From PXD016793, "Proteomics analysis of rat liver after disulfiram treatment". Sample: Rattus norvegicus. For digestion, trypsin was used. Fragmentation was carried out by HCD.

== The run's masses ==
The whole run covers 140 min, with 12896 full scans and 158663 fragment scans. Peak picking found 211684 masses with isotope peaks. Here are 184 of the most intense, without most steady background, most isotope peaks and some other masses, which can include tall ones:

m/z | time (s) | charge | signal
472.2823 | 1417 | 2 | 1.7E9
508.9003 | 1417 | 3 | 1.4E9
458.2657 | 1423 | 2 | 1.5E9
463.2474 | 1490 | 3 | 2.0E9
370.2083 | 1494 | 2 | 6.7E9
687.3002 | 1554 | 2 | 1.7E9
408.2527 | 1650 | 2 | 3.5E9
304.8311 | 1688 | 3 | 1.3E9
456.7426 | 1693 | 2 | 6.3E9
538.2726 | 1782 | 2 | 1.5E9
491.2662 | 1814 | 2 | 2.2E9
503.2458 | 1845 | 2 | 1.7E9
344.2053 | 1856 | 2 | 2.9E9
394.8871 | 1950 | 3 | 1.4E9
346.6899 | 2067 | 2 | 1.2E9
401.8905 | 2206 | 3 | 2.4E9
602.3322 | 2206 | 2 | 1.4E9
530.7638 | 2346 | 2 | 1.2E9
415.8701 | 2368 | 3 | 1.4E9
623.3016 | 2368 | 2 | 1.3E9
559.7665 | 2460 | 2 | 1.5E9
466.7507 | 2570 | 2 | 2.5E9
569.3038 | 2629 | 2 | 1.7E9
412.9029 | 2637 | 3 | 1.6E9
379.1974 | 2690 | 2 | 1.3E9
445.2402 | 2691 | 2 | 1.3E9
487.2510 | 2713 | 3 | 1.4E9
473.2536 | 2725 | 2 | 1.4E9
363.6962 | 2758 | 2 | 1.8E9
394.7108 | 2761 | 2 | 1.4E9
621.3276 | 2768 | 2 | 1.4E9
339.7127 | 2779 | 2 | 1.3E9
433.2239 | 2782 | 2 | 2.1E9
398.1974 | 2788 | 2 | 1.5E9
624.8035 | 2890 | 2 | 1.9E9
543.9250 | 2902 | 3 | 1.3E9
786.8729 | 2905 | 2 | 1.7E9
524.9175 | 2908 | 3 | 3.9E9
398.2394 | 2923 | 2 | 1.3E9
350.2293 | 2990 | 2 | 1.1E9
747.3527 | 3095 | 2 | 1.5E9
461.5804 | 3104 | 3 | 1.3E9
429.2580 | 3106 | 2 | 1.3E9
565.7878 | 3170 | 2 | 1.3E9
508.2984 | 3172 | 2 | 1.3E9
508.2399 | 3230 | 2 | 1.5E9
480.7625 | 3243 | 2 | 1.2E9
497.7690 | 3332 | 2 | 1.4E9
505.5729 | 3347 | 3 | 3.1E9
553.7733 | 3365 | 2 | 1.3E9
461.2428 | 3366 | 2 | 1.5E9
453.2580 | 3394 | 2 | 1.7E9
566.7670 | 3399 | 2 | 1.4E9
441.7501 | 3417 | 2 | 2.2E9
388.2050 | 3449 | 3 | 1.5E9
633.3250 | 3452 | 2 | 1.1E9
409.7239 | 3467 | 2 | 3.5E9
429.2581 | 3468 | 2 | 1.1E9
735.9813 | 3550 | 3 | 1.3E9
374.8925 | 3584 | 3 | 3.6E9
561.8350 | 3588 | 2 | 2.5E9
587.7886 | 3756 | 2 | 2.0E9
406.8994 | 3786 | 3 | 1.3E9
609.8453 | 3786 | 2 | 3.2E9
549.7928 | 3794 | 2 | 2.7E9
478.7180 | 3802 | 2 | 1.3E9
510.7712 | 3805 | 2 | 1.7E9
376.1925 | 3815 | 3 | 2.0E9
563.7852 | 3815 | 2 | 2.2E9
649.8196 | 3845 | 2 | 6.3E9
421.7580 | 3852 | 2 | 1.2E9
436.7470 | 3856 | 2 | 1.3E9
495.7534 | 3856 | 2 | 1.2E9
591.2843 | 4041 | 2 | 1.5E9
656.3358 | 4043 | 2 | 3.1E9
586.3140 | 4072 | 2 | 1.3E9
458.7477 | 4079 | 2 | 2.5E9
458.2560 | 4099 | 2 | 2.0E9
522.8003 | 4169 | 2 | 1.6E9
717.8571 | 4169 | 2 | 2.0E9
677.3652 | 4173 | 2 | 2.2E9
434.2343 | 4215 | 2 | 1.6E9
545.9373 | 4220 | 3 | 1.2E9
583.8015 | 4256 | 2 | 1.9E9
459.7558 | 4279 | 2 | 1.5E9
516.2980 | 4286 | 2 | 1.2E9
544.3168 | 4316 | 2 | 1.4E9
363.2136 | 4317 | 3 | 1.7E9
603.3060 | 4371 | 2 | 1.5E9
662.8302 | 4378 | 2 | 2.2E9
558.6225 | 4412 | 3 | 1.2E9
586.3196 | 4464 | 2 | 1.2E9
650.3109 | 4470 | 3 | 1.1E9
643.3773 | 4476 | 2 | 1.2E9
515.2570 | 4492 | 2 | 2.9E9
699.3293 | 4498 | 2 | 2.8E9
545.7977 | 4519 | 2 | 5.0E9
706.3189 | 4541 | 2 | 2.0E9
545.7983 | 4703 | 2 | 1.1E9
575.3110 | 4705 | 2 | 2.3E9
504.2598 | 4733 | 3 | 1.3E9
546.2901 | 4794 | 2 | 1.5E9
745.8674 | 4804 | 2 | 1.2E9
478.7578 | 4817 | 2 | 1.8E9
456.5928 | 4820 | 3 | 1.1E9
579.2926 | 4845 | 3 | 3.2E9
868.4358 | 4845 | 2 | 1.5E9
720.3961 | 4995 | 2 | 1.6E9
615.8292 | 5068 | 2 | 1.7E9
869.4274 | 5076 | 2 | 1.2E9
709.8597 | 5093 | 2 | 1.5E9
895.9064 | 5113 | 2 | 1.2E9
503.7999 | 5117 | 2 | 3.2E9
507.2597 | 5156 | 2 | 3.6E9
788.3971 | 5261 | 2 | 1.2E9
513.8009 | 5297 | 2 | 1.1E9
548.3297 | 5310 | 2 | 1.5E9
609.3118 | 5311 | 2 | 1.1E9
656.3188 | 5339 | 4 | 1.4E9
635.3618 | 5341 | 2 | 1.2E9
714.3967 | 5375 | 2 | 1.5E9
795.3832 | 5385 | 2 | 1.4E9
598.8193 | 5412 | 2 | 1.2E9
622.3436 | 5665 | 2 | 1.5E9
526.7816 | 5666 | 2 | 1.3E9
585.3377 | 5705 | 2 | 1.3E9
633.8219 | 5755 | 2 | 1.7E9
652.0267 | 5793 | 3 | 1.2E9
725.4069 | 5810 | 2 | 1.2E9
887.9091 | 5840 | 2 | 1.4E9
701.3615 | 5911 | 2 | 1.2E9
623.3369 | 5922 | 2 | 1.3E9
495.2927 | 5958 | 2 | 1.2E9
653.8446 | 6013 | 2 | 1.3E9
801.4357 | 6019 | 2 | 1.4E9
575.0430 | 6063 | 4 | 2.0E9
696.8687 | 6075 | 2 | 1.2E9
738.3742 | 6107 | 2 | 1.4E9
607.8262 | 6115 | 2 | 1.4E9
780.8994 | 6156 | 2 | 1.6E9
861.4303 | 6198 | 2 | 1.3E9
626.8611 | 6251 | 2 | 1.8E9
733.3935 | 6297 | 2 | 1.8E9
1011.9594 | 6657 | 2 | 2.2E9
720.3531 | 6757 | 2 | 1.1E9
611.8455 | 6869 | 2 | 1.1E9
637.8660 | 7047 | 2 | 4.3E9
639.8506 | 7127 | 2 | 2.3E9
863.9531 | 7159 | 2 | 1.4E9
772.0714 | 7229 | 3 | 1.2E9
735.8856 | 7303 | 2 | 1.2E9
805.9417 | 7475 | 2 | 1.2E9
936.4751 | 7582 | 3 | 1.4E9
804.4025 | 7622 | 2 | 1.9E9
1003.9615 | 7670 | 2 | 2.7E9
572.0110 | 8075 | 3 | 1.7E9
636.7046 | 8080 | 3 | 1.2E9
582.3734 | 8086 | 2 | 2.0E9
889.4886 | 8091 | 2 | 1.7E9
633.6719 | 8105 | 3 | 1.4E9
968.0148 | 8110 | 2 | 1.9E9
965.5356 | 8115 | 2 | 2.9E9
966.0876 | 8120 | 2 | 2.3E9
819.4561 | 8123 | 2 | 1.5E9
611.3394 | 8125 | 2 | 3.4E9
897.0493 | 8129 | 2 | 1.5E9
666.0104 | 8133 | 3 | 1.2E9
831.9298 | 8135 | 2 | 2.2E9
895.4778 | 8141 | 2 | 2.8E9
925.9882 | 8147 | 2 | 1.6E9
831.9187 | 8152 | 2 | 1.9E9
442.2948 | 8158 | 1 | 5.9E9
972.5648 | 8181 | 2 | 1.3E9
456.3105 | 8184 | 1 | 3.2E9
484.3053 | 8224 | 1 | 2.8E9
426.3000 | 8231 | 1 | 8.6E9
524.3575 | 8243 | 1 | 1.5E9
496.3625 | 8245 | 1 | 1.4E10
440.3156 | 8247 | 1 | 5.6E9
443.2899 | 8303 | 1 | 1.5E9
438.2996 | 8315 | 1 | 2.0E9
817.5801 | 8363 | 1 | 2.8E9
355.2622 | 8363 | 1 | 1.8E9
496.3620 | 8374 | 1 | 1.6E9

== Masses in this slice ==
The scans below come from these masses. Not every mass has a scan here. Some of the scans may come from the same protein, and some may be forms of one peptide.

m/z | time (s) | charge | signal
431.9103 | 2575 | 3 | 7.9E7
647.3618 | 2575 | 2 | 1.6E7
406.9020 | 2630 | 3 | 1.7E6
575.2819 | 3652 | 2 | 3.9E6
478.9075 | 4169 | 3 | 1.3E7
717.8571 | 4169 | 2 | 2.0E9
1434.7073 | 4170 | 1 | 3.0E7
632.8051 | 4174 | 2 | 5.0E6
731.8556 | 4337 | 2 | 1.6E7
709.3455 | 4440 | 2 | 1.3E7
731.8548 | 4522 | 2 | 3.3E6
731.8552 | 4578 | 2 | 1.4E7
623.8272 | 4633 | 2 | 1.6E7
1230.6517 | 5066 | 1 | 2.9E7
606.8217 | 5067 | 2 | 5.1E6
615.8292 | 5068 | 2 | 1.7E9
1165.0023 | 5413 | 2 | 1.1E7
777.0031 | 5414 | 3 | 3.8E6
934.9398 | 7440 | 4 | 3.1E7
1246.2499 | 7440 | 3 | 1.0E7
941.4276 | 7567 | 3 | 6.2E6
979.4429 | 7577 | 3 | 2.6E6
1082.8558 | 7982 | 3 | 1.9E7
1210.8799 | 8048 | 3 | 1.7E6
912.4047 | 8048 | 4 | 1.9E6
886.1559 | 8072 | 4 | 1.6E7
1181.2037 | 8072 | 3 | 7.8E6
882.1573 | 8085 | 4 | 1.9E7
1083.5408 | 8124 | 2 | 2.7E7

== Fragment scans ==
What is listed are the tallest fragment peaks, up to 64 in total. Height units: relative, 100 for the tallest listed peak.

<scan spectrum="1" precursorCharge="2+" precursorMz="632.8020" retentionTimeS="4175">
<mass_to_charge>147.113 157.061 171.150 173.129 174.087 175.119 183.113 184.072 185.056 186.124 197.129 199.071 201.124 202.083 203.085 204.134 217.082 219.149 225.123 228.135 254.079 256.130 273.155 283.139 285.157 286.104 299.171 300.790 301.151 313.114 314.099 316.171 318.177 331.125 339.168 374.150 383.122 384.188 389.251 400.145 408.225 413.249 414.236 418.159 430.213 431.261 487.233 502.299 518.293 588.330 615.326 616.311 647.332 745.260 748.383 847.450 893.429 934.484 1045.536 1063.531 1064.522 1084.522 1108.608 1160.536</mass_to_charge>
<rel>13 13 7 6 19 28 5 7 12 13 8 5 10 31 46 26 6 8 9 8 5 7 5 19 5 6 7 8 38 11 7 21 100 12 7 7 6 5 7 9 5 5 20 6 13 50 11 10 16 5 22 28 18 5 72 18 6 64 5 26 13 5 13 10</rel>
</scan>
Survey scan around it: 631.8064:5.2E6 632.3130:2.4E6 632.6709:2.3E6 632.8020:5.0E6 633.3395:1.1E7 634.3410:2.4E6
Fragment matches: a2 = 174.087; y1 = 175.119; b2-H2O = 184.072; b2-NH3 = 185.056; b2 = 202.083; b3-H2O = 313.114; b3-NH3 = 314.099; b3 = 331.125; y3 = 389.251; b4-H2O = 400.145; b4 = 418.159; y4 = 518.293; y5 = 647.332; y6 = 748.383; y7 = 847.450; y8 = 934.484; y9 = 1063.531
Proposed peptide: NSESVTEETLR, probability 99%
Protein: Carbamoyl-phosphate synthase [ammonia], mitochondrial (Cps1, P07756)

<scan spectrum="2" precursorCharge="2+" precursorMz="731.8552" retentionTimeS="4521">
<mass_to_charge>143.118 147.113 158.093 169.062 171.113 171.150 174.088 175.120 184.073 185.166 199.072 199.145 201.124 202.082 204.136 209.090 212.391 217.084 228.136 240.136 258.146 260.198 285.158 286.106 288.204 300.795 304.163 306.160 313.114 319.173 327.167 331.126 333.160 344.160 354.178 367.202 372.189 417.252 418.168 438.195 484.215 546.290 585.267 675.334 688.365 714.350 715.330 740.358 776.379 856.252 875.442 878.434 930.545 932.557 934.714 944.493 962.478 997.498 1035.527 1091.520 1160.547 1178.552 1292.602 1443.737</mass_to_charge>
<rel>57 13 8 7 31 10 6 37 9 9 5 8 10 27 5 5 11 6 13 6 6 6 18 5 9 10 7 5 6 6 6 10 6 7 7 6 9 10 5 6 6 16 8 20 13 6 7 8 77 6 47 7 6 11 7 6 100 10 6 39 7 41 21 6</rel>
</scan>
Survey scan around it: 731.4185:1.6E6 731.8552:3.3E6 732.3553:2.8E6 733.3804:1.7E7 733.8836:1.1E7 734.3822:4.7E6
Fragment matches: a2 = 143.118; y1-NH3 = 158.093; b2 = 171.113; internal NS-CO = 174.088; y1 = 175.120; internal NS-H2O = 184.073; internal SE-H2O = 199.072; internal VT = 201.124; internal NS = 202.082; internal SE = 217.084; internal LN = 228.136; b3 = 285.158; y2 = 288.204; internal NSE-H2O = 313.114; internal NSE = 331.126; b4-H2O = 354.178; b4 = 372.189; y3 = 417.252; y4 = 546.290; y5 = 675.334; y6 = 776.379; y7 = 875.442; y8 = 962.478; y9 = 1091.520; y10-H2O = 1160.547; y10 = 1178.552; y11 = 1292.602
Proposed peptide: GLNSESVTEET(+27.99)LR, probability 90%
Protein: Carbamoyl-phosphate synthase [ammonia], mitochondrial (Cps1, P07756)

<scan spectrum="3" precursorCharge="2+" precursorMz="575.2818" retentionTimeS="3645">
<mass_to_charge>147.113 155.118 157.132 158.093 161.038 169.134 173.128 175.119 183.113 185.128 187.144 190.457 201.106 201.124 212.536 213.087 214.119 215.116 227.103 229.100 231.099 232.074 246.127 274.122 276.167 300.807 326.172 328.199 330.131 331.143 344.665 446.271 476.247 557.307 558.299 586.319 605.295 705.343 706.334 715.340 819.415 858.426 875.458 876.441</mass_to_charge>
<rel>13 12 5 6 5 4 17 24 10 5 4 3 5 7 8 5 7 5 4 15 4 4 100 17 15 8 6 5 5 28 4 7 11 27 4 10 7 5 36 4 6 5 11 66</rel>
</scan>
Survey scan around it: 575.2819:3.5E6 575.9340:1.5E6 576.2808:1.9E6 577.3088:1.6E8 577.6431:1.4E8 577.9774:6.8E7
Fragment matches: y1-NH3 = 158.093; y1 = 175.119; internal TE-H2O = 213.087; internal TE = 231.099; a2 = 246.127; b2 = 274.122; y2 = 276.167; internal EAQ(+0.98) = 330.131; b3 = 331.143; y6-H2O(2+) = 344.665; y4 = 476.247; y5 = 605.295; y6 = 706.334; y7 = 819.415; y8-H2O = 858.426; y8 = 876.441
Proposed peptide: C(+57.02)LGLTEAQ(+0.98)TR, probability 98%
Protein: Carbamoyl-phosphate synthase [ammonia], mitochondrial (Cps1, P07756)

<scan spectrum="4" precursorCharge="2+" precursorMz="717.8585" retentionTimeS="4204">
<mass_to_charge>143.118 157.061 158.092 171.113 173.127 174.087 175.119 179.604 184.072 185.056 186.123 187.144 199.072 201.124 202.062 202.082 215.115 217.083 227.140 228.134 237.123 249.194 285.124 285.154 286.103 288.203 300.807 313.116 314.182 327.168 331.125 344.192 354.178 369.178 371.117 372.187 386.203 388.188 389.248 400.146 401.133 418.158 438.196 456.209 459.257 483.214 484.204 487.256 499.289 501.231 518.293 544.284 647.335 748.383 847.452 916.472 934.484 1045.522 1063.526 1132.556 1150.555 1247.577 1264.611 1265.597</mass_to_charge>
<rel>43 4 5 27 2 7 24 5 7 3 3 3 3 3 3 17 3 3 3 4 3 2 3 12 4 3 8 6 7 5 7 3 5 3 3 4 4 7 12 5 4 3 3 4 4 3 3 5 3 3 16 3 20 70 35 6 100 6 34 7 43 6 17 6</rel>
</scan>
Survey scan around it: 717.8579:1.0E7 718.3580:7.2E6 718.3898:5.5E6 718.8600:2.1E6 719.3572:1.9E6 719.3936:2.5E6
Compared with scan 2, the neutral mass is about 27.99 Da lighter. Shared peaks include scan 2's b2, b3, b4, y1 and y2. Shifted by that mass: that scan's y3 to 389.248, y4 to 518.293, y5 to 647.335, y6 to 748.383, y7 to 847.452.
Fragment matches: a2 = 143.118; y1-NH3 = 158.092; b2 = 171.113; internal VT-CO = 173.127; internal NS-CO = 174.087; y1 = 175.119; internal NS-H2O = 184.072; internal SE-H2O = 199.072; internal VT = 201.124; internal NS = 202.082; internal SE = 217.083; internal LN = 228.134; b3 = 285.154; y2 = 288.203; internal NSE-H2O = 313.116; internal NSE = 331.125; a4 = 344.192; b4-H2O = 354.178; b4 = 372.187; y3 = 389.248; internal NSES = 418.158; b5-NH3 = 484.204; b5 = 501.231; y4 = 518.293; y5 = 647.335; y6 = 748.383; y7 = 847.452; y8-H2O = 916.472; y8 = 934.484; y9-H2O = 1045.522; y9 = 1063.526; y10-H2O = 1132.556; y10 = 1150.555; y11-NH3 = 1247.577; y11 = 1264.611
Proposed peptide: GLNSESVTEETLR, probability 99%
Protein: Carbamoyl-phosphate synthase [ammonia], mitochondrial (Cps1, P07756)

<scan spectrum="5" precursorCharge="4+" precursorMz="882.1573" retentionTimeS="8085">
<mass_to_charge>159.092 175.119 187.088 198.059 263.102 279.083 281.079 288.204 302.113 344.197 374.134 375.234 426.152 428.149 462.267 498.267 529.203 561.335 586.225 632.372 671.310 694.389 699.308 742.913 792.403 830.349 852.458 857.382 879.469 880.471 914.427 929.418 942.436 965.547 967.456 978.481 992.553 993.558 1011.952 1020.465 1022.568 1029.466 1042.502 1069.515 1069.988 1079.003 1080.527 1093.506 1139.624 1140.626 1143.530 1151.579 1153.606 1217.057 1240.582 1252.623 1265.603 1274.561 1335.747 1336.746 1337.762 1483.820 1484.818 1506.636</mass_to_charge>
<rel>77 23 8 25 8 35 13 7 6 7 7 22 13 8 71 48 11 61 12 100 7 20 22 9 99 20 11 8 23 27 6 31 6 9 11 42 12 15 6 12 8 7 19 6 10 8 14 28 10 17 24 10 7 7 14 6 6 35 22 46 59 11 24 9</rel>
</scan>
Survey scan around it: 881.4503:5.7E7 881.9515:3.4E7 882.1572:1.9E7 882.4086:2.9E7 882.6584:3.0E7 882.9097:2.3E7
Fragment matches: immonium W = 159.092; y1 = 175.119; b2 = 263.102; y2 = 288.204; internal DW = 302.113; b3-H2O = 374.134; y3 = 375.234; y4 = 462.267; b4 = 529.203; y5 = 561.335; b5 = 586.225; y6 = 632.372; a6 = 671.310; b6 = 699.308; y7 = 792.403; b7 = 830.349; b15(2+) = 857.382; b8 = 929.418; b17(2+) = 942.436; y8 = 978.481; b19-H2O(2+) = 1020.465; b19(2+) = 1029.466; b9 = 1042.502; b20-H2O(2+) = 1069.988; b20(2+) = 1079.003; y9 = 1093.506; b22(2+) = 1217.057; y10 = 1240.582; b23(2+) = 1274.561
Proposed peptide: FDEHGIMVLGC(+57.02)GPYHIGSSVEFDWC(+57.02)AVSSIR, probability 99%
Protein: Carbamoyl-phosphate synthase [ammonia], mitochondrial (Cps1, P07756)
Apparently also in the isolation window: M(+15.99)MFPVFLGQPVPPER [z=2] - b2 = 279.083; b3 = 426.152; y4 = 498.267; y6 = 694.389; y8 = 879.469; y9 = 992.553; y10 = 1139.624; y12 = 1335.747

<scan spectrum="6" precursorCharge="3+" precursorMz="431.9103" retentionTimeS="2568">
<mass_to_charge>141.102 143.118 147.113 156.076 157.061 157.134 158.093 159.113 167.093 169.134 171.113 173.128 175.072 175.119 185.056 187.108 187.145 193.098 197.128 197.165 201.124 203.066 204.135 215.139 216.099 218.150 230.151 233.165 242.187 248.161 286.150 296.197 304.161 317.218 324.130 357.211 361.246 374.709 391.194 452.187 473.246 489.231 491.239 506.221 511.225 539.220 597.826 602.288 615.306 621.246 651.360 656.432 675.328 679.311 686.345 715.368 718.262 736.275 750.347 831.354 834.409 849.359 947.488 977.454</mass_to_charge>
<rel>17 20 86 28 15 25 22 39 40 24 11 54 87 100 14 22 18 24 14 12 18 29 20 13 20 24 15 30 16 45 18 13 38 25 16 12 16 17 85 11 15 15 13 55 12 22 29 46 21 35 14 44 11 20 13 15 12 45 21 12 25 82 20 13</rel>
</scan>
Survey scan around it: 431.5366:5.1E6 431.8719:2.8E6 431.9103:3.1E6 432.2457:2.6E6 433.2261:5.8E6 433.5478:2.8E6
Fragment matches: y1 = 147.113; a2 = 159.113; b2 = 187.108; y2-H2O = 230.151; y2 = 248.161; y3 = 361.246; y10(2+) = 597.826; y6 = 656.432; b7 = 834.409
Proposed peptide: VSQEH(+57.02)PVVLTK, probability 65% or VSQE(+57.02)HPVVLTK, probability 5%
The peaks do not settle the modification site.
Protein: Carbamoyl-phosphate synthase [ammonia], mitochondrial (Cps1, P07756), if the peptide is right

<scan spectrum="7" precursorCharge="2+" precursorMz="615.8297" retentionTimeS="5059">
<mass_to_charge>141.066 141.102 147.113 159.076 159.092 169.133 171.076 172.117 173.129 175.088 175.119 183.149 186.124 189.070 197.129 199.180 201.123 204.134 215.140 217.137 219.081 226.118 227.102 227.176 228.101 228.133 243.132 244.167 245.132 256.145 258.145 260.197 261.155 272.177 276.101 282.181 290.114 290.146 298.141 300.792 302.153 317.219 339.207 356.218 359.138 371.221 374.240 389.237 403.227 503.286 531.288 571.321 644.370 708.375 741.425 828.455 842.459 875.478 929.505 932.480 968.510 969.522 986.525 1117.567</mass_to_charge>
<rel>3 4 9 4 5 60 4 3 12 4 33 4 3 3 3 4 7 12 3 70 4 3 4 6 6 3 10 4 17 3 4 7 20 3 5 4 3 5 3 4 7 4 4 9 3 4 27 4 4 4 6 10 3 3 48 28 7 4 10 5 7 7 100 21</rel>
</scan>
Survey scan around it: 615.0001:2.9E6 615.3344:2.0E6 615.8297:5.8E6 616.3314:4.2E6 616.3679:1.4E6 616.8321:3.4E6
Fragment matches: internal GT-H2O = 141.066; internal GT = 159.076; y1 = 175.119; internal MG = 189.070; a2 = 217.137; b2 = 245.132; internal MGT = 290.114; y2 = 290.146; b3 = 302.153; y3 = 403.227; y4 = 531.288; y5 = 644.370; y6 = 741.425; y7 = 828.455; y8 = 929.505; y9-H2O = 968.510; y9-H2O iso1 = 969.522; y9 = 986.525; y10 = 1117.567
Proposed peptide: IMGTSPLQIDR, probability 99%
Protein: Carbamoyl-phosphate synthase [ammonia], mitochondrial (Cps1, P07756)

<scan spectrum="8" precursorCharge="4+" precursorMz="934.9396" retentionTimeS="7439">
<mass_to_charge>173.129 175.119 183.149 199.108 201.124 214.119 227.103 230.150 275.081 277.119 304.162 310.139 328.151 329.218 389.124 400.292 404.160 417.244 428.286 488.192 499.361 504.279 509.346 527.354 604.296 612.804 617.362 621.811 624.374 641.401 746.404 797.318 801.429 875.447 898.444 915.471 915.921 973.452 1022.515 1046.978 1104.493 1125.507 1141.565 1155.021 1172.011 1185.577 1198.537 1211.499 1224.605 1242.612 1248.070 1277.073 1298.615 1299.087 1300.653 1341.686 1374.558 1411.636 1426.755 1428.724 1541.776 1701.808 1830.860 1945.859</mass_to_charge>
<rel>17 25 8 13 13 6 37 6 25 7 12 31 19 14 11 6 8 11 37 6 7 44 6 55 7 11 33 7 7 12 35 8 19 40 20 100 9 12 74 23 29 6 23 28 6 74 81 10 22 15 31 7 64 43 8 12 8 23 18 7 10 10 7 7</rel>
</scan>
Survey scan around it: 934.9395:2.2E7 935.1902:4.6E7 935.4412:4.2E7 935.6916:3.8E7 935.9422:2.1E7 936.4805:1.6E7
Fragment matches: internal TV-CO = 173.129; y1 = 175.119; internal PE-CO = 199.108; internal TV = 201.124; internal VN = 214.119; internal PE = 227.103; b2 = 230.150; internal NC(+57.02) = 275.081; internal FE = 277.119; y2 = 304.162; internal PET-H2O = 310.139; internal PET = 328.151; b3 = 329.218; internal NC(+57.02)N = 389.124; a4 = 400.292; internal C(+57.02)DK = 404.160; y3 = 417.244; b4 = 428.286; internal VNC(+57.02)N = 488.192; a5 = 499.361; y4 = 504.279; b5-H2O = 509.346; b5 = 527.354; b11-H2O(2+) = 612.804; y5 = 617.362; b11(2+) = 621.811; b6-NH3 = 624.374; b6 = 641.401; y6 = 746.404; b7 = 801.429; y7 = 875.447; b8-NH3 = 898.444; b8 = 915.471; y15(2+) = 973.452; y8 = 1022.515; y16(2+) = 1046.978; y17(2+) = 1104.493; b10 = 1141.565; y18(2+) = 1155.021; y9 = 1185.577; y19(2+) = 1198.537; b11-H2O = 1224.605; b11 = 1242.612; y20(2+) = 1248.070; b12 = 1341.686; y23(2+) = 1411.636; y11 = 1426.755; b13 = 1428.724; y12 = 1541.776; y13 = 1701.808; y14 = 1830.860
Proposed peptide: KTVVVNC(+57.02)NPETVSTDFDEC(+57.02)DKLYFEELSLER, probability 99%
Protein: Carbamoyl-phosphate synthase [ammonia], mitochondrial (Cps1, P07756)

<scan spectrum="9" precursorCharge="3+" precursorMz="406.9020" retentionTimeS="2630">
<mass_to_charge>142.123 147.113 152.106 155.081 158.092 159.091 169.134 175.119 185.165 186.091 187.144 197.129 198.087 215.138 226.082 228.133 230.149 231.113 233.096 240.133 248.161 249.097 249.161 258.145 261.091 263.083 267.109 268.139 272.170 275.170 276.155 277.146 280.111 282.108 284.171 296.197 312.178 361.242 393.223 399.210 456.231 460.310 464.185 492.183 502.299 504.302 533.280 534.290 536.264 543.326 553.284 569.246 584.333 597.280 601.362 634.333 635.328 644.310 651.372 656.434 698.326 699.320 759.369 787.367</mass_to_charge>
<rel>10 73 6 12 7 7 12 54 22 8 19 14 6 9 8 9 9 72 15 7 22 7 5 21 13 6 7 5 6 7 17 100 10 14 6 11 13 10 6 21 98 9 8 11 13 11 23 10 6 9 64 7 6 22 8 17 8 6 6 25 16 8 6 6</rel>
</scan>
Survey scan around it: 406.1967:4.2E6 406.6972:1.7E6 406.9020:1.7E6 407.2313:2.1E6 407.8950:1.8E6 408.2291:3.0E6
Fragment matches: y1 = 147.113; y2-H2O = 230.149; y2 = 248.161; y3 = 361.242; y4 = 460.310; y6 = 656.434; b7 = 759.369
Proposed peptide: VS(-18.01)QEHPVVLTK, probability 25% or VSQE(-18.01)HPVVLTK, probability 15%
The peaks do not settle the modification site.
Protein: Carbamoyl-phosphate synthase [ammonia], mitochondrial (Cps1, P07756), if the peptide is right

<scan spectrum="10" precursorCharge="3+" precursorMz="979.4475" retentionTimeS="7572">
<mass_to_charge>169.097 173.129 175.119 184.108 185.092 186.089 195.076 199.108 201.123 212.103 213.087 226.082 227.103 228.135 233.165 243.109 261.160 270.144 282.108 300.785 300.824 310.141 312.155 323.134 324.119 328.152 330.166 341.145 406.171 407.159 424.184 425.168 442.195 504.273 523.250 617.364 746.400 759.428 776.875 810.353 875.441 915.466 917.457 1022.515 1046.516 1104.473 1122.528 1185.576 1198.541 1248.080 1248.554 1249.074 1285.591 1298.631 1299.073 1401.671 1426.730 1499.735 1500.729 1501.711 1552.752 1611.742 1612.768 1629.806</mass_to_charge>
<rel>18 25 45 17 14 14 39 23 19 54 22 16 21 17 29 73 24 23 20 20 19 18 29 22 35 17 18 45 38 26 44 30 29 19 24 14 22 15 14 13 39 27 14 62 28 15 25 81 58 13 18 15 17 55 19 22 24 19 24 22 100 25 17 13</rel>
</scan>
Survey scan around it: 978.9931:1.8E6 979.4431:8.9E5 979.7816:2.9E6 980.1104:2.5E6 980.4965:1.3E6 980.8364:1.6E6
Against scan 8, this peptide measures about 800.41 Da lighter. Shared peaks include that scan's y6, y7, y8, y9, y11, y17(2+), y19(2+) and y20(2+). Moved by the same mass: scan 8's b11 to 442.195 (b4 here).
Fragment matches: internal TV-CO = 173.129; y1 = 175.119; a2 = 184.108; b2-NH3 = 195.076; internal PE-CO = 199.108; internal TV = 201.123; b2 = 212.103; internal PE = 227.103; internal PET-H2O = 310.141; internal ETV-H2O = 312.155; b3-H2O = 323.134; b3-NH3 = 324.119; internal PET = 328.152; internal ETV = 330.166; b3 = 341.145; b4-H2O = 424.184; b4-NH3 = 425.168; b4 = 442.195; y4 = 504.273; b5-H2O = 523.250; y5 = 617.364; y6 = 746.400; y7 = 875.441; y8 = 1022.515; y17(2+) = 1104.473; y9 = 1185.576; y19(2+) = 1198.541; y20(2+) = 1248.080; y11 = 1426.730
Proposed peptide: NPETVSTDFDEC(+57.02)DKLYFEELSLER, probability 99%
Protein: Carbamoyl-phosphate synthase [ammonia], mitochondrial (Cps1, P07756)

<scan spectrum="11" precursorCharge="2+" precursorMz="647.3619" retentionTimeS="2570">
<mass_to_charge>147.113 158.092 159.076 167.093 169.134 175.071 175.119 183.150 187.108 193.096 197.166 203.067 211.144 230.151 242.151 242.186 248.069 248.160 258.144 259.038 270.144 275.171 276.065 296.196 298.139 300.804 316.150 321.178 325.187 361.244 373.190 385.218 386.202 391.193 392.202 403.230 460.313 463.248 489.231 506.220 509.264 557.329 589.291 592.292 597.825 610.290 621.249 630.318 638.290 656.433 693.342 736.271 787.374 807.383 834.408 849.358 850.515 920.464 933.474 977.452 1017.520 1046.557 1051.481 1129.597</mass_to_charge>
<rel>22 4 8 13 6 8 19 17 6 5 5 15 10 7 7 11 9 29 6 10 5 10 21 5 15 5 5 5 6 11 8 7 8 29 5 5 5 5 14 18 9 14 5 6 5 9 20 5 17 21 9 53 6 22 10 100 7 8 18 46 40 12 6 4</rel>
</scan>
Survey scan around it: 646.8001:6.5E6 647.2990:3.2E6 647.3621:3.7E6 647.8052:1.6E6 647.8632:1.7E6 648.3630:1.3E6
Fragment matches: y1 = 147.113; b2 = 187.108; y2-H2O = 230.151; y2 = 248.160; internal PVV = 296.196; b3-NH3 = 298.139; y3 = 361.244; y4 = 460.313; y10(2+) = 597.825; a5 = 610.290; b5 = 638.290; y6 = 656.433; b7 = 834.408; y7 = 850.515; b8 = 933.474; b9 = 1046.557; b10-H2O = 1129.597
Proposed peptide: VSQEH(+57.02)PVVLTK, probability 75%
Protein: Carbamoyl-phosphate synthase [ammonia], mitochondrial (Cps1, P07756), if the peptide is right

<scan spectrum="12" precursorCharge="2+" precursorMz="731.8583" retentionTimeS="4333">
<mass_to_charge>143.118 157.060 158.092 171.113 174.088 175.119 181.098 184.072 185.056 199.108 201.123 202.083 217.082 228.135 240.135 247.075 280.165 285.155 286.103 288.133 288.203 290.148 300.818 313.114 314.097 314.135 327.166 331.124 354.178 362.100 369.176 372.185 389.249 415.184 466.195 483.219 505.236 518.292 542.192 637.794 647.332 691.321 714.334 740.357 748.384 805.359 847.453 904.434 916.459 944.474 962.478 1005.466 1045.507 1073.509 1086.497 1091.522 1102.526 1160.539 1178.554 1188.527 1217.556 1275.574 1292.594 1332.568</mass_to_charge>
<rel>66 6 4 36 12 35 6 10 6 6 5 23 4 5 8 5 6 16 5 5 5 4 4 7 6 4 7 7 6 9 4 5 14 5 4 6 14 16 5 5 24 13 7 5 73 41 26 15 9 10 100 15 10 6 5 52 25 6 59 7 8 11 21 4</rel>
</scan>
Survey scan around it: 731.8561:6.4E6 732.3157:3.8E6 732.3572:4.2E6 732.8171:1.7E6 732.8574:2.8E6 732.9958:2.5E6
Same precursor as scan 2, but 3 min earlier. A modification may sit on another residue here, which would move the fragments between the two sites. The peaks in common include that scan's b3, b4, y1, y2, y8, y9, y10 and y11.
Fragment matches: a2 = 143.118; y1-NH3 = 158.092; b2 = 171.113; internal NS-CO = 174.088; y1 = 175.119; internal NS-H2O = 184.072; internal VT = 201.123; internal NS = 202.083; internal SE = 217.082; internal LN = 228.135; b3 = 285.155; y2 = 288.203; internal NSE-H2O = 313.114; internal NSE = 331.124; b4-H2O = 354.178; b4 = 372.185; y3 = 389.249; b5-H2O = 483.219; y4 = 518.292; y11-H2O(2+) = 637.794; y5 = 647.332; y6 = 748.384; y7 = 847.453; y8-H2O = 944.474; y8 = 962.478; y9-H2O = 1073.509; y9 = 1091.522; y10-H2O = 1160.539; y10 = 1178.554; y11-NH3 = 1275.574; y11 = 1292.594
Proposed peptide: GLNSES(+27.99)VTEETLR, probability 90%
Protein: Carbamoyl-phosphate synthase [ammonia], mitochondrial (Cps1, P07756)

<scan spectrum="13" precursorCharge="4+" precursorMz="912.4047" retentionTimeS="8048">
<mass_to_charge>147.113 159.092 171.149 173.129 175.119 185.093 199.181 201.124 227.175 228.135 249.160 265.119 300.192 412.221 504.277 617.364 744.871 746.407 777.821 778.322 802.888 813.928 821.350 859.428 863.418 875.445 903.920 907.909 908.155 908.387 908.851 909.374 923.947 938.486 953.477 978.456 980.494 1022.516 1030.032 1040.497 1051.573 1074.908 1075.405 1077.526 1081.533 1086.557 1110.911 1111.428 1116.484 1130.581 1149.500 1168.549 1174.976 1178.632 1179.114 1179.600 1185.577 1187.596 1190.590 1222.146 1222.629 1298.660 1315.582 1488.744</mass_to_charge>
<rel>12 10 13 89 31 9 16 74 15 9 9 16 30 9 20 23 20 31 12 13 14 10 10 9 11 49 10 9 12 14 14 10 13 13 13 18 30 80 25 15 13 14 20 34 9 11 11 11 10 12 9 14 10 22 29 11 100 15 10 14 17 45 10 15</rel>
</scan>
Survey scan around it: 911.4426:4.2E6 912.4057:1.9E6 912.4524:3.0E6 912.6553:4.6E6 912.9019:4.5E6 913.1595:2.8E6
Fragment matches: a2 = 173.129; y1 = 175.119; b2 = 201.124; b3 = 300.192; y4 = 504.277; y5 = 617.364; y6 = 746.407; y7 = 875.445; precursor-H2O(4+) = 907.909; precursor-NH3(4+) = 908.155; y8 = 1022.516; y27(3+) = 1116.484; y28(3+) = 1149.500; y9-NH3 = 1168.549; b20(2+) = 1174.976; y9 = 1185.577; y10 = 1298.660
Proposed peptide: TVVVNC(+57.02)NPETVSTDFDEC(+57.02)DKLYFEELSLER and a potassium ion in place of a proton (+37.956 Da), position not fixed by the fragments, probability 40%
Protein: Carbamoyl-phosphate synthase [ammonia], mitochondrial (Cps1, P07756), if the peptide is right

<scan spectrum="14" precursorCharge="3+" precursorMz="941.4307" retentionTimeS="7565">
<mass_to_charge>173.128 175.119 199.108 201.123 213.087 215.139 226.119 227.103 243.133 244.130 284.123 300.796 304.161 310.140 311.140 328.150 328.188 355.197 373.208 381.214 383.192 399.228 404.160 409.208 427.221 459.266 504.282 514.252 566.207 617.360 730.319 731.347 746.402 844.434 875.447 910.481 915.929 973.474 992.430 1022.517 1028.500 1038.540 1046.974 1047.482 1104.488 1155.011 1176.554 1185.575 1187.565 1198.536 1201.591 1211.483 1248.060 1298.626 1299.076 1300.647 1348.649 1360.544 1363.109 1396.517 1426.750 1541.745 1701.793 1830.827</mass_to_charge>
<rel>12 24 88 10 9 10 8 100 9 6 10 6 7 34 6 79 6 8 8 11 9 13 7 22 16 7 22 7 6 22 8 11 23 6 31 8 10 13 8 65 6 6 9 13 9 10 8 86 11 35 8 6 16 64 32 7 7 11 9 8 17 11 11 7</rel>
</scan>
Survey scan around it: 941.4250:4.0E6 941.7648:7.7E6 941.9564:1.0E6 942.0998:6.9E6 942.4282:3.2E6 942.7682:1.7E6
Relative to scan 10, this peptide measures about 114.05 Da lighter. Recurring here: that scan's y6, y7, y8, y9, y11, y17(2+), y19(2+) and y20(2+). Moved by the same mass: that scan's b3 to 227.103 (b2 here), b4 to 328.150 (b3 here).
Fragment matches: internal TV-CO = 173.128; y1 = 175.119; a2 = 199.108; internal TV = 201.123; internal EL-CO = 215.139; b2 = 227.103; internal EL = 243.133; y4-NH3(2+) = 244.130; y2 = 304.161; b3-H2O = 310.140; internal YF = 311.140; b3 = 328.150; y3-H2O = 399.228; internal C(+57.02)DK = 404.160; b4-H2O = 409.208; b4 = 427.221; y4 = 504.282; b5 = 514.252; y5 = 617.360; b7 = 730.319; y6 = 746.402; y7 = 875.447; y14(2+) = 915.929; b9 = 992.430; y8 = 1022.517; y16(2+) = 1046.974; y16(2+) iso1 = 1047.482; y17(2+) = 1104.488; y18(2+) = 1155.011; y9 = 1185.575; y19(2+) = 1198.536; y20(2+) = 1248.060; y22(2+) = 1363.109; b12 = 1396.517; y11 = 1426.750; y13 = 1701.793; y14 = 1830.827
Proposed peptide: PETVSTDFDEC(+57.02)DKLYFEELSLER, probability 99%
Protein: Carbamoyl-phosphate synthase [ammonia], mitochondrial (Cps1, P07756)

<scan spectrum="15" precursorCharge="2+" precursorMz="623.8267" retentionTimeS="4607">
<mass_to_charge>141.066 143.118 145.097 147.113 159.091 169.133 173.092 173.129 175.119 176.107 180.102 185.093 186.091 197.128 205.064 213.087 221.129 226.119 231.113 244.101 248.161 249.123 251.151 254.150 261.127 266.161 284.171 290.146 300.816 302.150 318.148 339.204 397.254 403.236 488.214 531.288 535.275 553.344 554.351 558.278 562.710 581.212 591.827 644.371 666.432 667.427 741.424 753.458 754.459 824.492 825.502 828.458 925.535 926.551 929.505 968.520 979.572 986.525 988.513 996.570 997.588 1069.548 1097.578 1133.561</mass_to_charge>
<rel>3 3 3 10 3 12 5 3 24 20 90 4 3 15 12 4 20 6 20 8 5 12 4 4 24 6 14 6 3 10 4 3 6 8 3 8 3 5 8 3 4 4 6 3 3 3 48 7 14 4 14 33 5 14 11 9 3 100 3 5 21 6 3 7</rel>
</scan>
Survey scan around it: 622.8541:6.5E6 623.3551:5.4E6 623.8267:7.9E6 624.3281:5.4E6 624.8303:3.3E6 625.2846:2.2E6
Against scan 7, the neutral mass is about 15.99 Da heavier. The peaks in common include scan 7's y1, y2, y4, y5, y6, y7, y8 and y9. Moved by the same mass: that scan's b2 to 261.127, b3 to 318.148, y10 to 1133.561.
Fragment matches: y1 = 175.119; b2-CH4SO = 197.128; b3-CH4SO = 254.150; b2 = 261.127; y2 = 290.146; b3 = 318.148; internal PLQ = 339.204; b5-H2O = 488.214; y4 = 531.288; y10-H2O(2+) = 558.278; precursor-CH4SO(2+) = 591.827; y5 = 644.371; y6 = 741.424; y7 = 828.458; y8 = 929.505; y9-H2O = 968.520; y9 = 986.525; y10 = 1133.561
Proposed peptide: IM(+15.99)GTSPLQIDR, probability 99%
Protein: Carbamoyl-phosphate synthase [ammonia], mitochondrial (Cps1, P07756)

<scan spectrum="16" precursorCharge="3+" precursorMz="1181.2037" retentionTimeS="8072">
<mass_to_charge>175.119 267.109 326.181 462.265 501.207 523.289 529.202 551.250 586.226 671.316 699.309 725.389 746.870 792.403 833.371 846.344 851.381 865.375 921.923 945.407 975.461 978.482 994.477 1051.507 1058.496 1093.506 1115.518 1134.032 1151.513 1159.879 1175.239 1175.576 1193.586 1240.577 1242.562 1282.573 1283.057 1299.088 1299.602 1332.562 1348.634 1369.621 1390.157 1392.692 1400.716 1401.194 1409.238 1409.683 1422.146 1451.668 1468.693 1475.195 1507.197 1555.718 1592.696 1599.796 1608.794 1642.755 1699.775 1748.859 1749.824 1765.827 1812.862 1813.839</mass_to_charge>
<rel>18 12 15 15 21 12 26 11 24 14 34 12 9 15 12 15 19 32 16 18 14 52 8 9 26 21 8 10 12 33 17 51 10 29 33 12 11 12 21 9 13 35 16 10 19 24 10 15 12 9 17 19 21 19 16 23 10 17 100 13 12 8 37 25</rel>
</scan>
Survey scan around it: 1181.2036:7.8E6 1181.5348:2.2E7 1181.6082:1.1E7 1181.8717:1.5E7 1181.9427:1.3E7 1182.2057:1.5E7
Against scan 5, the neutral mass is about 15.99 Da heavier. Shared peaks include that scan's b5, b6, y1, y4, y7, y8, y9 and y10. Shifted by that mass, divided by the ion's charge: that scan's b7 to 846.344, b8 to 945.407, b9 to 1058.496, b15(2+) to 865.375, b23(2+) to 1282.573.
Fragment matches: y1 = 175.119; internal EH = 267.109; y4 = 462.265; a4 = 501.207; b4 = 529.202; b5 = 586.226; a6 = 671.316; b6 = 699.309; y7 = 792.403; b7 = 846.344; b15(2+) = 865.375; b16(2+) = 921.923; b8 = 945.407; y17(2+) = 975.461; y8 = 978.482; b9 = 1058.496; y9 = 1093.506; b10 = 1115.518; y20(2+) = 1134.032; b21(2+) = 1151.513; y10 = 1240.577; y22(2+) = 1242.562; b23(2+) = 1282.573; y23(2+) = 1299.088; b12 = 1332.562; y24(2+) = 1348.634; y11 = 1369.621; y25-CH4SO(2+) = 1390.157; y25(2+) = 1422.146; y12-NH3 = 1451.668; y12 = 1468.693; y27-CH4SO(2+) = 1475.195; y27(2+) = 1507.197; y13 = 1555.718; b14 = 1592.696; y14 = 1642.755; y15 = 1699.775; y16 = 1812.862
Proposed peptide: FDEHGIM(+15.99)VLGC(+57.02)GPYHIGSSVEFDWC(+57.02)AVSSIR, probability 99%
Protein: Carbamoyl-phosphate synthase [ammonia], mitochondrial (Cps1, P07756)

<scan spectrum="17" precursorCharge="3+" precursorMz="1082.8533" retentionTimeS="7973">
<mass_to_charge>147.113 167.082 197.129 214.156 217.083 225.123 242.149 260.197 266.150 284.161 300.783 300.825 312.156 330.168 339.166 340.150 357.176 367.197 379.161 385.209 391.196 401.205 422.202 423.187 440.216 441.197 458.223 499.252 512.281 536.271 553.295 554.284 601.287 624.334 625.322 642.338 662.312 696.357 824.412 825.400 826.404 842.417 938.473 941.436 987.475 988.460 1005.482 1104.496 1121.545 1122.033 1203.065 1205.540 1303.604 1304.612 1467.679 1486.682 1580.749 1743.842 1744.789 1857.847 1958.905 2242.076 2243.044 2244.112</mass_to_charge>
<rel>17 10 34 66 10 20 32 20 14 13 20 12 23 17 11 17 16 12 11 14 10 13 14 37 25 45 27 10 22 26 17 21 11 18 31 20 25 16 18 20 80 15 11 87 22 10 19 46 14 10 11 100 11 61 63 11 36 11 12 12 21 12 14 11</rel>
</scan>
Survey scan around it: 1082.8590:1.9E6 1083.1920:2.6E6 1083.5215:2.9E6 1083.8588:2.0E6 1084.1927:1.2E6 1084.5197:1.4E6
Fragment matches: y1 = 147.113; a2 = 214.156; internal DT = 217.083; b2-NH3 = 225.123; b2 = 242.149; y2 = 260.197; internal PSV-H2O = 266.150; internal PSV = 284.161; y5-H2O(2+) = 312.156; internal IDT = 330.168; b3-H2O = 339.166; b3-NH3 = 340.150; b3 = 357.176; internal TNY = 379.161; internal LAAE = 385.209; internal NYL = 391.196; internal DTLA = 401.205; b4-H2O = 440.216; b4-NH3 = 441.197; b4 = 458.223; internal PSVTN = 499.252; y4 = 512.281; b5-H2O = 553.295; b5-NH3 = 554.284; b6-H2O = 624.334; b6-NH3 = 625.322; b6 = 642.338; internal PSVTNY = 662.312; b7-NH3 = 696.357; b8-H2O = 824.412; b8-NH3 = 825.400; y7 = 826.404; b8 = 842.417; y8 = 941.436; b9-H2O = 987.475; b9-NH3 = 988.460; b9 = 1005.482; y9 = 1104.496; y19(2+) = 1121.545; y20(2+) = 1203.065; y10 = 1205.540; y11 = 1304.612; y12 = 1467.679; b14-NH3 = 1486.682; y13 = 1580.749; y14 = 1743.842; y15 = 1857.847; y16 = 1958.905; y19 = 2242.076
Proposed peptide: QIDTLAAEYPSVTNYLYVTYN(+0.98)GQEHDIK, probability 99%
Protein: Carbamoyl-phosphate synthase [ammonia], mitochondrial (Cps1, P07756)

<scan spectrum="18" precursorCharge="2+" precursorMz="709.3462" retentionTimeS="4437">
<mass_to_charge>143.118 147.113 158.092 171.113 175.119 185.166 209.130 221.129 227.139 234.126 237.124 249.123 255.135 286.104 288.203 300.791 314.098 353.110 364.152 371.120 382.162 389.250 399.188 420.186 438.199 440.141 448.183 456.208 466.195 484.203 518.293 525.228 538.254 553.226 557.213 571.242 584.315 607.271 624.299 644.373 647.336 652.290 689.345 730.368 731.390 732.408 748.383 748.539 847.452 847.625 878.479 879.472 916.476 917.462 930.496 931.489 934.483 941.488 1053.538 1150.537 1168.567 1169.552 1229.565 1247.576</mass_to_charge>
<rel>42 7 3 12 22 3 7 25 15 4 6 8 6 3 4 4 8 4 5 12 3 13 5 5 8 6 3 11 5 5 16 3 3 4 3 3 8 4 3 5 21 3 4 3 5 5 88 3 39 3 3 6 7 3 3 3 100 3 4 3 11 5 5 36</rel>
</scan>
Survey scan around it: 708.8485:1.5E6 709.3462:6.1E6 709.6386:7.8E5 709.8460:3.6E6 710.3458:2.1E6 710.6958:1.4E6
Against scan 4, the neutral mass is about 17.02 Da lighter. Recurring here: that scan's y1, y2, y3, y4, y5, y6, y7 and y8. Shifted by that mass: scan 4's b5 to 484.203, y11 to 1247.576.
Fragment matches: a2 = 143.118; y1-NH3 = 158.092; b2 = 171.113; y1 = 175.119; y2 = 288.203; internal N(-17.03)SE = 314.098; y3 = 389.250; a5 = 456.208; b5-H2O = 466.195; b5 = 484.203; y4 = 518.293; b6-H2O = 553.226; y5 = 647.336; b7-H2O = 652.290; y6-H2O = 730.368; y6 = 748.383; y7 = 847.452; y8-H2O = 916.476; y8-NH3 = 917.462; y8 = 934.483; y11-H2O = 1229.565; y11 = 1247.576
Proposed peptide: GLN(-17.03)SESVTEETLR, probability 70%
Protein: Carbamoyl-phosphate synthase [ammonia], mitochondrial (Cps1, P07756), if the peptide is right

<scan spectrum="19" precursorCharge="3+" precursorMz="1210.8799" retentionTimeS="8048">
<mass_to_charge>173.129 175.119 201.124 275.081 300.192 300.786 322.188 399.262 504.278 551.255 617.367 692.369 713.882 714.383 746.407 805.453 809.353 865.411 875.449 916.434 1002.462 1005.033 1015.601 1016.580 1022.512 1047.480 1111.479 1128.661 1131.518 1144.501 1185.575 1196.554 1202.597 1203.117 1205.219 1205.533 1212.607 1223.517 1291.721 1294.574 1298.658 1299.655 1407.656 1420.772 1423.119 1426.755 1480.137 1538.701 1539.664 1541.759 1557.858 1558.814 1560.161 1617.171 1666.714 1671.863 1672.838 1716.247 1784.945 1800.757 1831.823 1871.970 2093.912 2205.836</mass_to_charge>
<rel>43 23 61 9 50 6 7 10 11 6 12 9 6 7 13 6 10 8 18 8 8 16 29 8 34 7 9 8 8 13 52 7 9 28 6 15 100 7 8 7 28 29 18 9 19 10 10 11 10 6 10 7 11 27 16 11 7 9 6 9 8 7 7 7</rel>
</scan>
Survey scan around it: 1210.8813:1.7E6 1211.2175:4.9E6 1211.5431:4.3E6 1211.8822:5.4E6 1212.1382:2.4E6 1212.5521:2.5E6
Relative to scan 8, the neutral mass is about 106.11 Da lighter. Shared peaks include that scan's y4, y5, y6, y7, y8, y9, y11 and y12.
Fragment matches: a2 = 173.129; y1 = 175.119; b2 = 201.124; internal NC(+57.02) = 275.081; b3 = 300.192; b4 = 399.262; y4 = 504.278; y5 = 617.367; y11(2+) = 713.882; y11(2+) iso1 = 714.383; y6 = 746.407; y7 = 875.449; y8 = 1022.512; y9 = 1185.575; precursor-NH3(3+) = 1205.219; b21(2+) = 1223.517; y10 = 1298.658; y10 iso1 = 1299.655; y11 = 1426.755; b14 = 1538.701; y12 = 1541.759; b16 = 1800.757
Proposed peptide: TVVVNC(+57.02)NPETVSTDFDEC(+57.02)DKLYFEELSLER + a sodium ion in place of a proton (+21.982 Da) (site open), probability 90%
Protein: Carbamoyl-phosphate synthase [ammonia], mitochondrial (Cps1, P07756)

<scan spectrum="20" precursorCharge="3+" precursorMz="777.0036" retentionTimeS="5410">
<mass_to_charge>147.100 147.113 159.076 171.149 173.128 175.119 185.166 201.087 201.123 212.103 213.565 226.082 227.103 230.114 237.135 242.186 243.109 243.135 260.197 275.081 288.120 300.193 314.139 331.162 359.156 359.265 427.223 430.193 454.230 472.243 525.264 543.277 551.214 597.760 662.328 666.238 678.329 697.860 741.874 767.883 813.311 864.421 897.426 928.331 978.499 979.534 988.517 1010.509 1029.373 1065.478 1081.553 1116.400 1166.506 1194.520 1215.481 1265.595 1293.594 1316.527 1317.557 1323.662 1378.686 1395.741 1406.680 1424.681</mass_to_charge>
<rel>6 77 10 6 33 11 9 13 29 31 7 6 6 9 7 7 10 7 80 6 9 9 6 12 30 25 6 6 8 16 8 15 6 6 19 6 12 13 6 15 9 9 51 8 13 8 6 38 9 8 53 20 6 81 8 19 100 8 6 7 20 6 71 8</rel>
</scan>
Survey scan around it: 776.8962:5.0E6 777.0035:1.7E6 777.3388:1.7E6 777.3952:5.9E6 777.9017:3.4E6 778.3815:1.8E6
Fragment matches: y1 = 147.113; a2 = 173.128; b2 = 201.123; b3 = 300.193; y4 = 551.214; y5 = 666.238; y6 = 813.311; y7 = 928.331; y8 = 1029.373; y9 = 1116.400; y10 = 1215.481; y11 = 1316.527
Proposed peptide: TVVVNC(+57.02)NPETVSTDFDEC(+57.02)DK, probability 99%
Protein: Carbamoyl-phosphate synthase [ammonia], mitochondrial (Cps1, P07756)

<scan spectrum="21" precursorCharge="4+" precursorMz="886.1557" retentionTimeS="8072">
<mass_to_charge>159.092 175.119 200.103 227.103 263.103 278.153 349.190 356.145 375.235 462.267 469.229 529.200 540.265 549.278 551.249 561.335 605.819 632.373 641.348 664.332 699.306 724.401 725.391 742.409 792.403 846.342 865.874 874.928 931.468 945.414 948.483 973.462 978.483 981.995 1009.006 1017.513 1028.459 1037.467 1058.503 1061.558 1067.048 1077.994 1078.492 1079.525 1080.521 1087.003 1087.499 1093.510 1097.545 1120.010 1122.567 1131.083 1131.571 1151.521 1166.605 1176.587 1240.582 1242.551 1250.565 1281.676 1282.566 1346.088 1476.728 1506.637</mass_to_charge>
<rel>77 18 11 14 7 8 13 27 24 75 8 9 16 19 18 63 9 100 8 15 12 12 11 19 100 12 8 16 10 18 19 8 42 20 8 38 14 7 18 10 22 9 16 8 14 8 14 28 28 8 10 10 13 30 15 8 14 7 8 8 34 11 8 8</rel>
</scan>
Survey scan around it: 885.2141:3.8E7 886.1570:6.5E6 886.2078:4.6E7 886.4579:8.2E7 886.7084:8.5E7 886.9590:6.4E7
Same neutral mass as scan 16, in a different charge state and at about the same time. The peaks in common include scan 16's b23(2+), y1, y4, y7, y8, y9, y10 and y22(2+).
Fragment matches: immonium W = 159.092; y1 = 175.119; b2 = 263.103; y3 = 375.235; y4 = 462.267; b4 = 529.200; y5 = 561.335; y6 = 632.373; b6 = 699.306; y7 = 792.403; b7 = 846.342; b8 = 945.414; y8 = 978.483; b19-H2O(2+) = 1028.459; b19(2+) = 1037.467; b9 = 1058.503; b20-H2O(2+) = 1077.994; b20-H2O(2+) iso1 = 1078.492; b20(2+) = 1087.003; b20(2+) iso1 = 1087.499; y9 = 1093.510; b21(2+) = 1151.521; y10 = 1240.582; y22(2+) = 1242.551; b23(2+) = 1282.566
Proposed peptide: FDEHGIM(+15.99)VLGC(+57.02)GPYHIGSSVEFDWC(+57.02)AVSSIR, probability 99%
Protein: Carbamoyl-phosphate synthase [ammonia], mitochondrial (Cps1, P07756)

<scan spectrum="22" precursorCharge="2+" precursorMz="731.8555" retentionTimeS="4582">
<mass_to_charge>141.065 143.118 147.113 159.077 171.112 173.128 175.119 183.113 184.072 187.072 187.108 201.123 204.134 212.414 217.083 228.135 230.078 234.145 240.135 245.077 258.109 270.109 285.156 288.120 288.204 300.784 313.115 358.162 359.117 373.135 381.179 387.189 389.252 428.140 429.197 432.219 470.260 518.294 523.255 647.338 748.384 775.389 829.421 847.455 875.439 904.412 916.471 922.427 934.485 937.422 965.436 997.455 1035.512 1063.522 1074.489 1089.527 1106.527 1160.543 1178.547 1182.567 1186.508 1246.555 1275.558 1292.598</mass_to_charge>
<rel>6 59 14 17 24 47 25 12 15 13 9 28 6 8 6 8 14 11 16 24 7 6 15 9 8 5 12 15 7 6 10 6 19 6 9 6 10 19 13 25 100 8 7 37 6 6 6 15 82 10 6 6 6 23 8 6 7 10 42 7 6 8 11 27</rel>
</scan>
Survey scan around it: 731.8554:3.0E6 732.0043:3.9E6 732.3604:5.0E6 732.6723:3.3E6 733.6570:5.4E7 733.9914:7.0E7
The same precursor as scan 2. A modification may sit on another residue here, which would move the fragments between the two sites. The peaks in common include scan 2's b2, b3, y1, y2, y10 and y11.
Fragment matches: a2 = 143.118; b2 = 171.112; internal VT-CO = 173.128; y1 = 175.119; internal VT-H2O = 183.113; internal SV = 187.108; internal VT = 201.123; internal ES = 217.083; internal LN = 228.135; internal NS(+27.99) = 230.078; internal S(+27.99)E = 245.077; b3 = 285.156; y2 = 288.204; y3 = 389.252; y4 = 518.294; y5 = 647.338; y6 = 748.384; y7 = 847.455; y8-H2O = 916.471; y8 = 934.485; y9 = 1063.522; y10-H2O = 1160.543; y10 = 1178.547; y11-NH3 = 1275.558; y11 = 1292.598
Proposed peptide: GLNS(+27.99)ESVTEETLR, probability 90%
Protein: Carbamoyl-phosphate synthase [ammonia], mitochondrial (Cps1, P07756)

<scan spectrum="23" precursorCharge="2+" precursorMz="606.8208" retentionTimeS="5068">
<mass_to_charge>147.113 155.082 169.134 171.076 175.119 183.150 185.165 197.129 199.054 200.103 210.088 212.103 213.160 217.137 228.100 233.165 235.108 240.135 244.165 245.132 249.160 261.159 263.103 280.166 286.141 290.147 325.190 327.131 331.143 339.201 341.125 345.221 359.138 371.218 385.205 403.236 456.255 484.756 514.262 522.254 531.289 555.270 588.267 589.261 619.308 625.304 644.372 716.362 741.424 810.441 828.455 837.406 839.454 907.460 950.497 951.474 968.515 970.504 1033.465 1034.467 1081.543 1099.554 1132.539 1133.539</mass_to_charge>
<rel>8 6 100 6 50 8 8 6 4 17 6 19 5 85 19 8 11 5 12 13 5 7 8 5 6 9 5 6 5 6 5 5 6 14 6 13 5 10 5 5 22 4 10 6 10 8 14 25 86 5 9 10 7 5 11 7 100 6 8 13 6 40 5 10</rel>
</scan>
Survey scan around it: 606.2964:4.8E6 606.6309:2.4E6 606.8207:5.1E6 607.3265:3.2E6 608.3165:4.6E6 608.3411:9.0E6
Against scan 7, the neutral mass is about 18.02 Da lighter. Shared peaks include that scan's b2, y1, y2, y4, y5, y6 and y7. Moved by the same mass: scan 7's y9 to 968.515, y10 to 1099.554.
Fragment matches: internal T(-18.01)S = 171.076; y1 = 175.119; internal GT(-18.01)S-H2O = 210.088; a2 = 217.137; internal GT(-18.01)S = 228.100; b2 = 245.132; y2 = 290.147; internal PLQ = 339.201; internal MGT(-18.01)S = 359.138; y6(2+) = 371.218; y8(2+) = 456.255; y9(2+) = 484.756; y4-NH3 = 514.262; y4 = 531.289; y5 = 644.372; y6 = 741.424; y7-H2O = 810.441; y7 = 828.455; y9-H2O = 950.497; y9 = 968.515; y10-H2O = 1081.543; y10 = 1099.554
Proposed peptide: IMGT(-18.01)SPLQIDR, probability 75% or IMGTS(-18.01)PLQIDR, probability 15%
The peaks do not settle the modification site.
Protein: Carbamoyl-phosphate synthase [ammonia], mitochondrial (Cps1, P07756)

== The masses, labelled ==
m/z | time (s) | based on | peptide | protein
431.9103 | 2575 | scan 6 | VSQEH(+57.02)PVVLTK (uncertain) | Cps1, if the peptide is right
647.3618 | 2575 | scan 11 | VSQEH(+57.02)PVVLTK (uncertain) | Cps1, if the peptide is right
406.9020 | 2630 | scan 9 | VS(-18.01)QEHPVVLTK (only a guess) | Cps1, if the peptide is right
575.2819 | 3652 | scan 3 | C(+57.02)LGLTEAQ(+0.98)TR | Cps1
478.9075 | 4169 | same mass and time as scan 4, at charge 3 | GLNSESVTEETLR | Cps1
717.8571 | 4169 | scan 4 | GLNSESVTEETLR | Cps1
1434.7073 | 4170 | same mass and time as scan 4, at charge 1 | GLNSESVTEETLR | Cps1
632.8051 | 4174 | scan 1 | NSESVTEETLR | Cps1
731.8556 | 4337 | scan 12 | GLNSES(+27.99)VTEETLR | Cps1
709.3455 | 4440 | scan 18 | GLN(-17.03)SESVTEETLR (uncertain) | Cps1, if the peptide is right
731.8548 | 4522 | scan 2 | GLNSESVTEET(+27.99)LR | Cps1
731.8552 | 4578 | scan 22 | GLNS(+27.99)ESVTEETLR | Cps1
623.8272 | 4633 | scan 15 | IM(+15.99)GTSPLQIDR | Cps1
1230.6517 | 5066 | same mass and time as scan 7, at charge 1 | IMGTSPLQIDR | Cps1
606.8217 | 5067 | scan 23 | IMGT(-18.01)SPLQIDR (site uncertain) | Cps1
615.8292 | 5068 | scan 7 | IMGTSPLQIDR | Cps1
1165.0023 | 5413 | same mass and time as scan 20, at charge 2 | TVVVNC(+57.02)NPETVSTDFDEC(+57.02)DK | Cps1
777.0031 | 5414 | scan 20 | TVVVNC(+57.02)NPETVSTDFDEC(+57.02)DK | Cps1
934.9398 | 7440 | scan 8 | KTVVVNC(+57.02)NPETVSTDFDEC(+57.02)DKLYFEELSLER | Cps1
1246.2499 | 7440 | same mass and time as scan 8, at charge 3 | KTVVVNC(+57.02)NPETVSTDFDEC(+57.02)DKLYFEELSLER | Cps1
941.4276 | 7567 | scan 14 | PETVSTDFDEC(+57.02)DKLYFEELSLER | Cps1
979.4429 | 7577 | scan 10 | NPETVSTDFDEC(+57.02)DKLYFEELSLER | Cps1
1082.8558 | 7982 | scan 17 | QIDTLAAEYPSVTNYLYVTYN(+0.98)GQEHDIK | Cps1
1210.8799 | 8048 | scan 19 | TVVVNC(+57.02)NPETVSTDFDEC(+57.02)DKLYFEELSLER with a sodium ion in place of a proton (+21.982 Da); the site is not settled | Cps1
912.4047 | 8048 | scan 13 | TVVVNC(+57.02)NPETVSTDFDEC(+57.02)DKLYFEELSLER with a potassium ion in place of a proton (+37.956 Da); the site is not settled (only a guess) | Cps1, if the peptide is right
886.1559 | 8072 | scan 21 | FDEHGIM(+15.99)VLGC(+57.02)GPYHIGSSVEFDWC(+57.02)AVSSIR | Cps1
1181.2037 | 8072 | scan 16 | FDEHGIM(+15.99)VLGC(+57.02)GPYHIGSSVEFDWC(+57.02)AVSSIR | Cps1
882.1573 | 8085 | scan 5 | FDEHGIMVLGC(+57.02)GPYHIGSSVEFDWC(+57.02)AVSSIR | Cps1
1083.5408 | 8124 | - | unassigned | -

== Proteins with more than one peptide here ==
- Scans 1, 2, 3, 4, 5, 7, 8, 10, 12, 14, 15, 16, 17, 19, 20, 21, 22 and 23: 11 peptides of Carbamoyl-phosphate synthase [ammonia], mitochondrial (Cps1, P07756). These scans cover residues 893-905, 920-929, 943-1001, 1009-1039 and 1075-1085 of its 1500 residues. Scans 6, 9, 11, 13 and 18 may belong here too.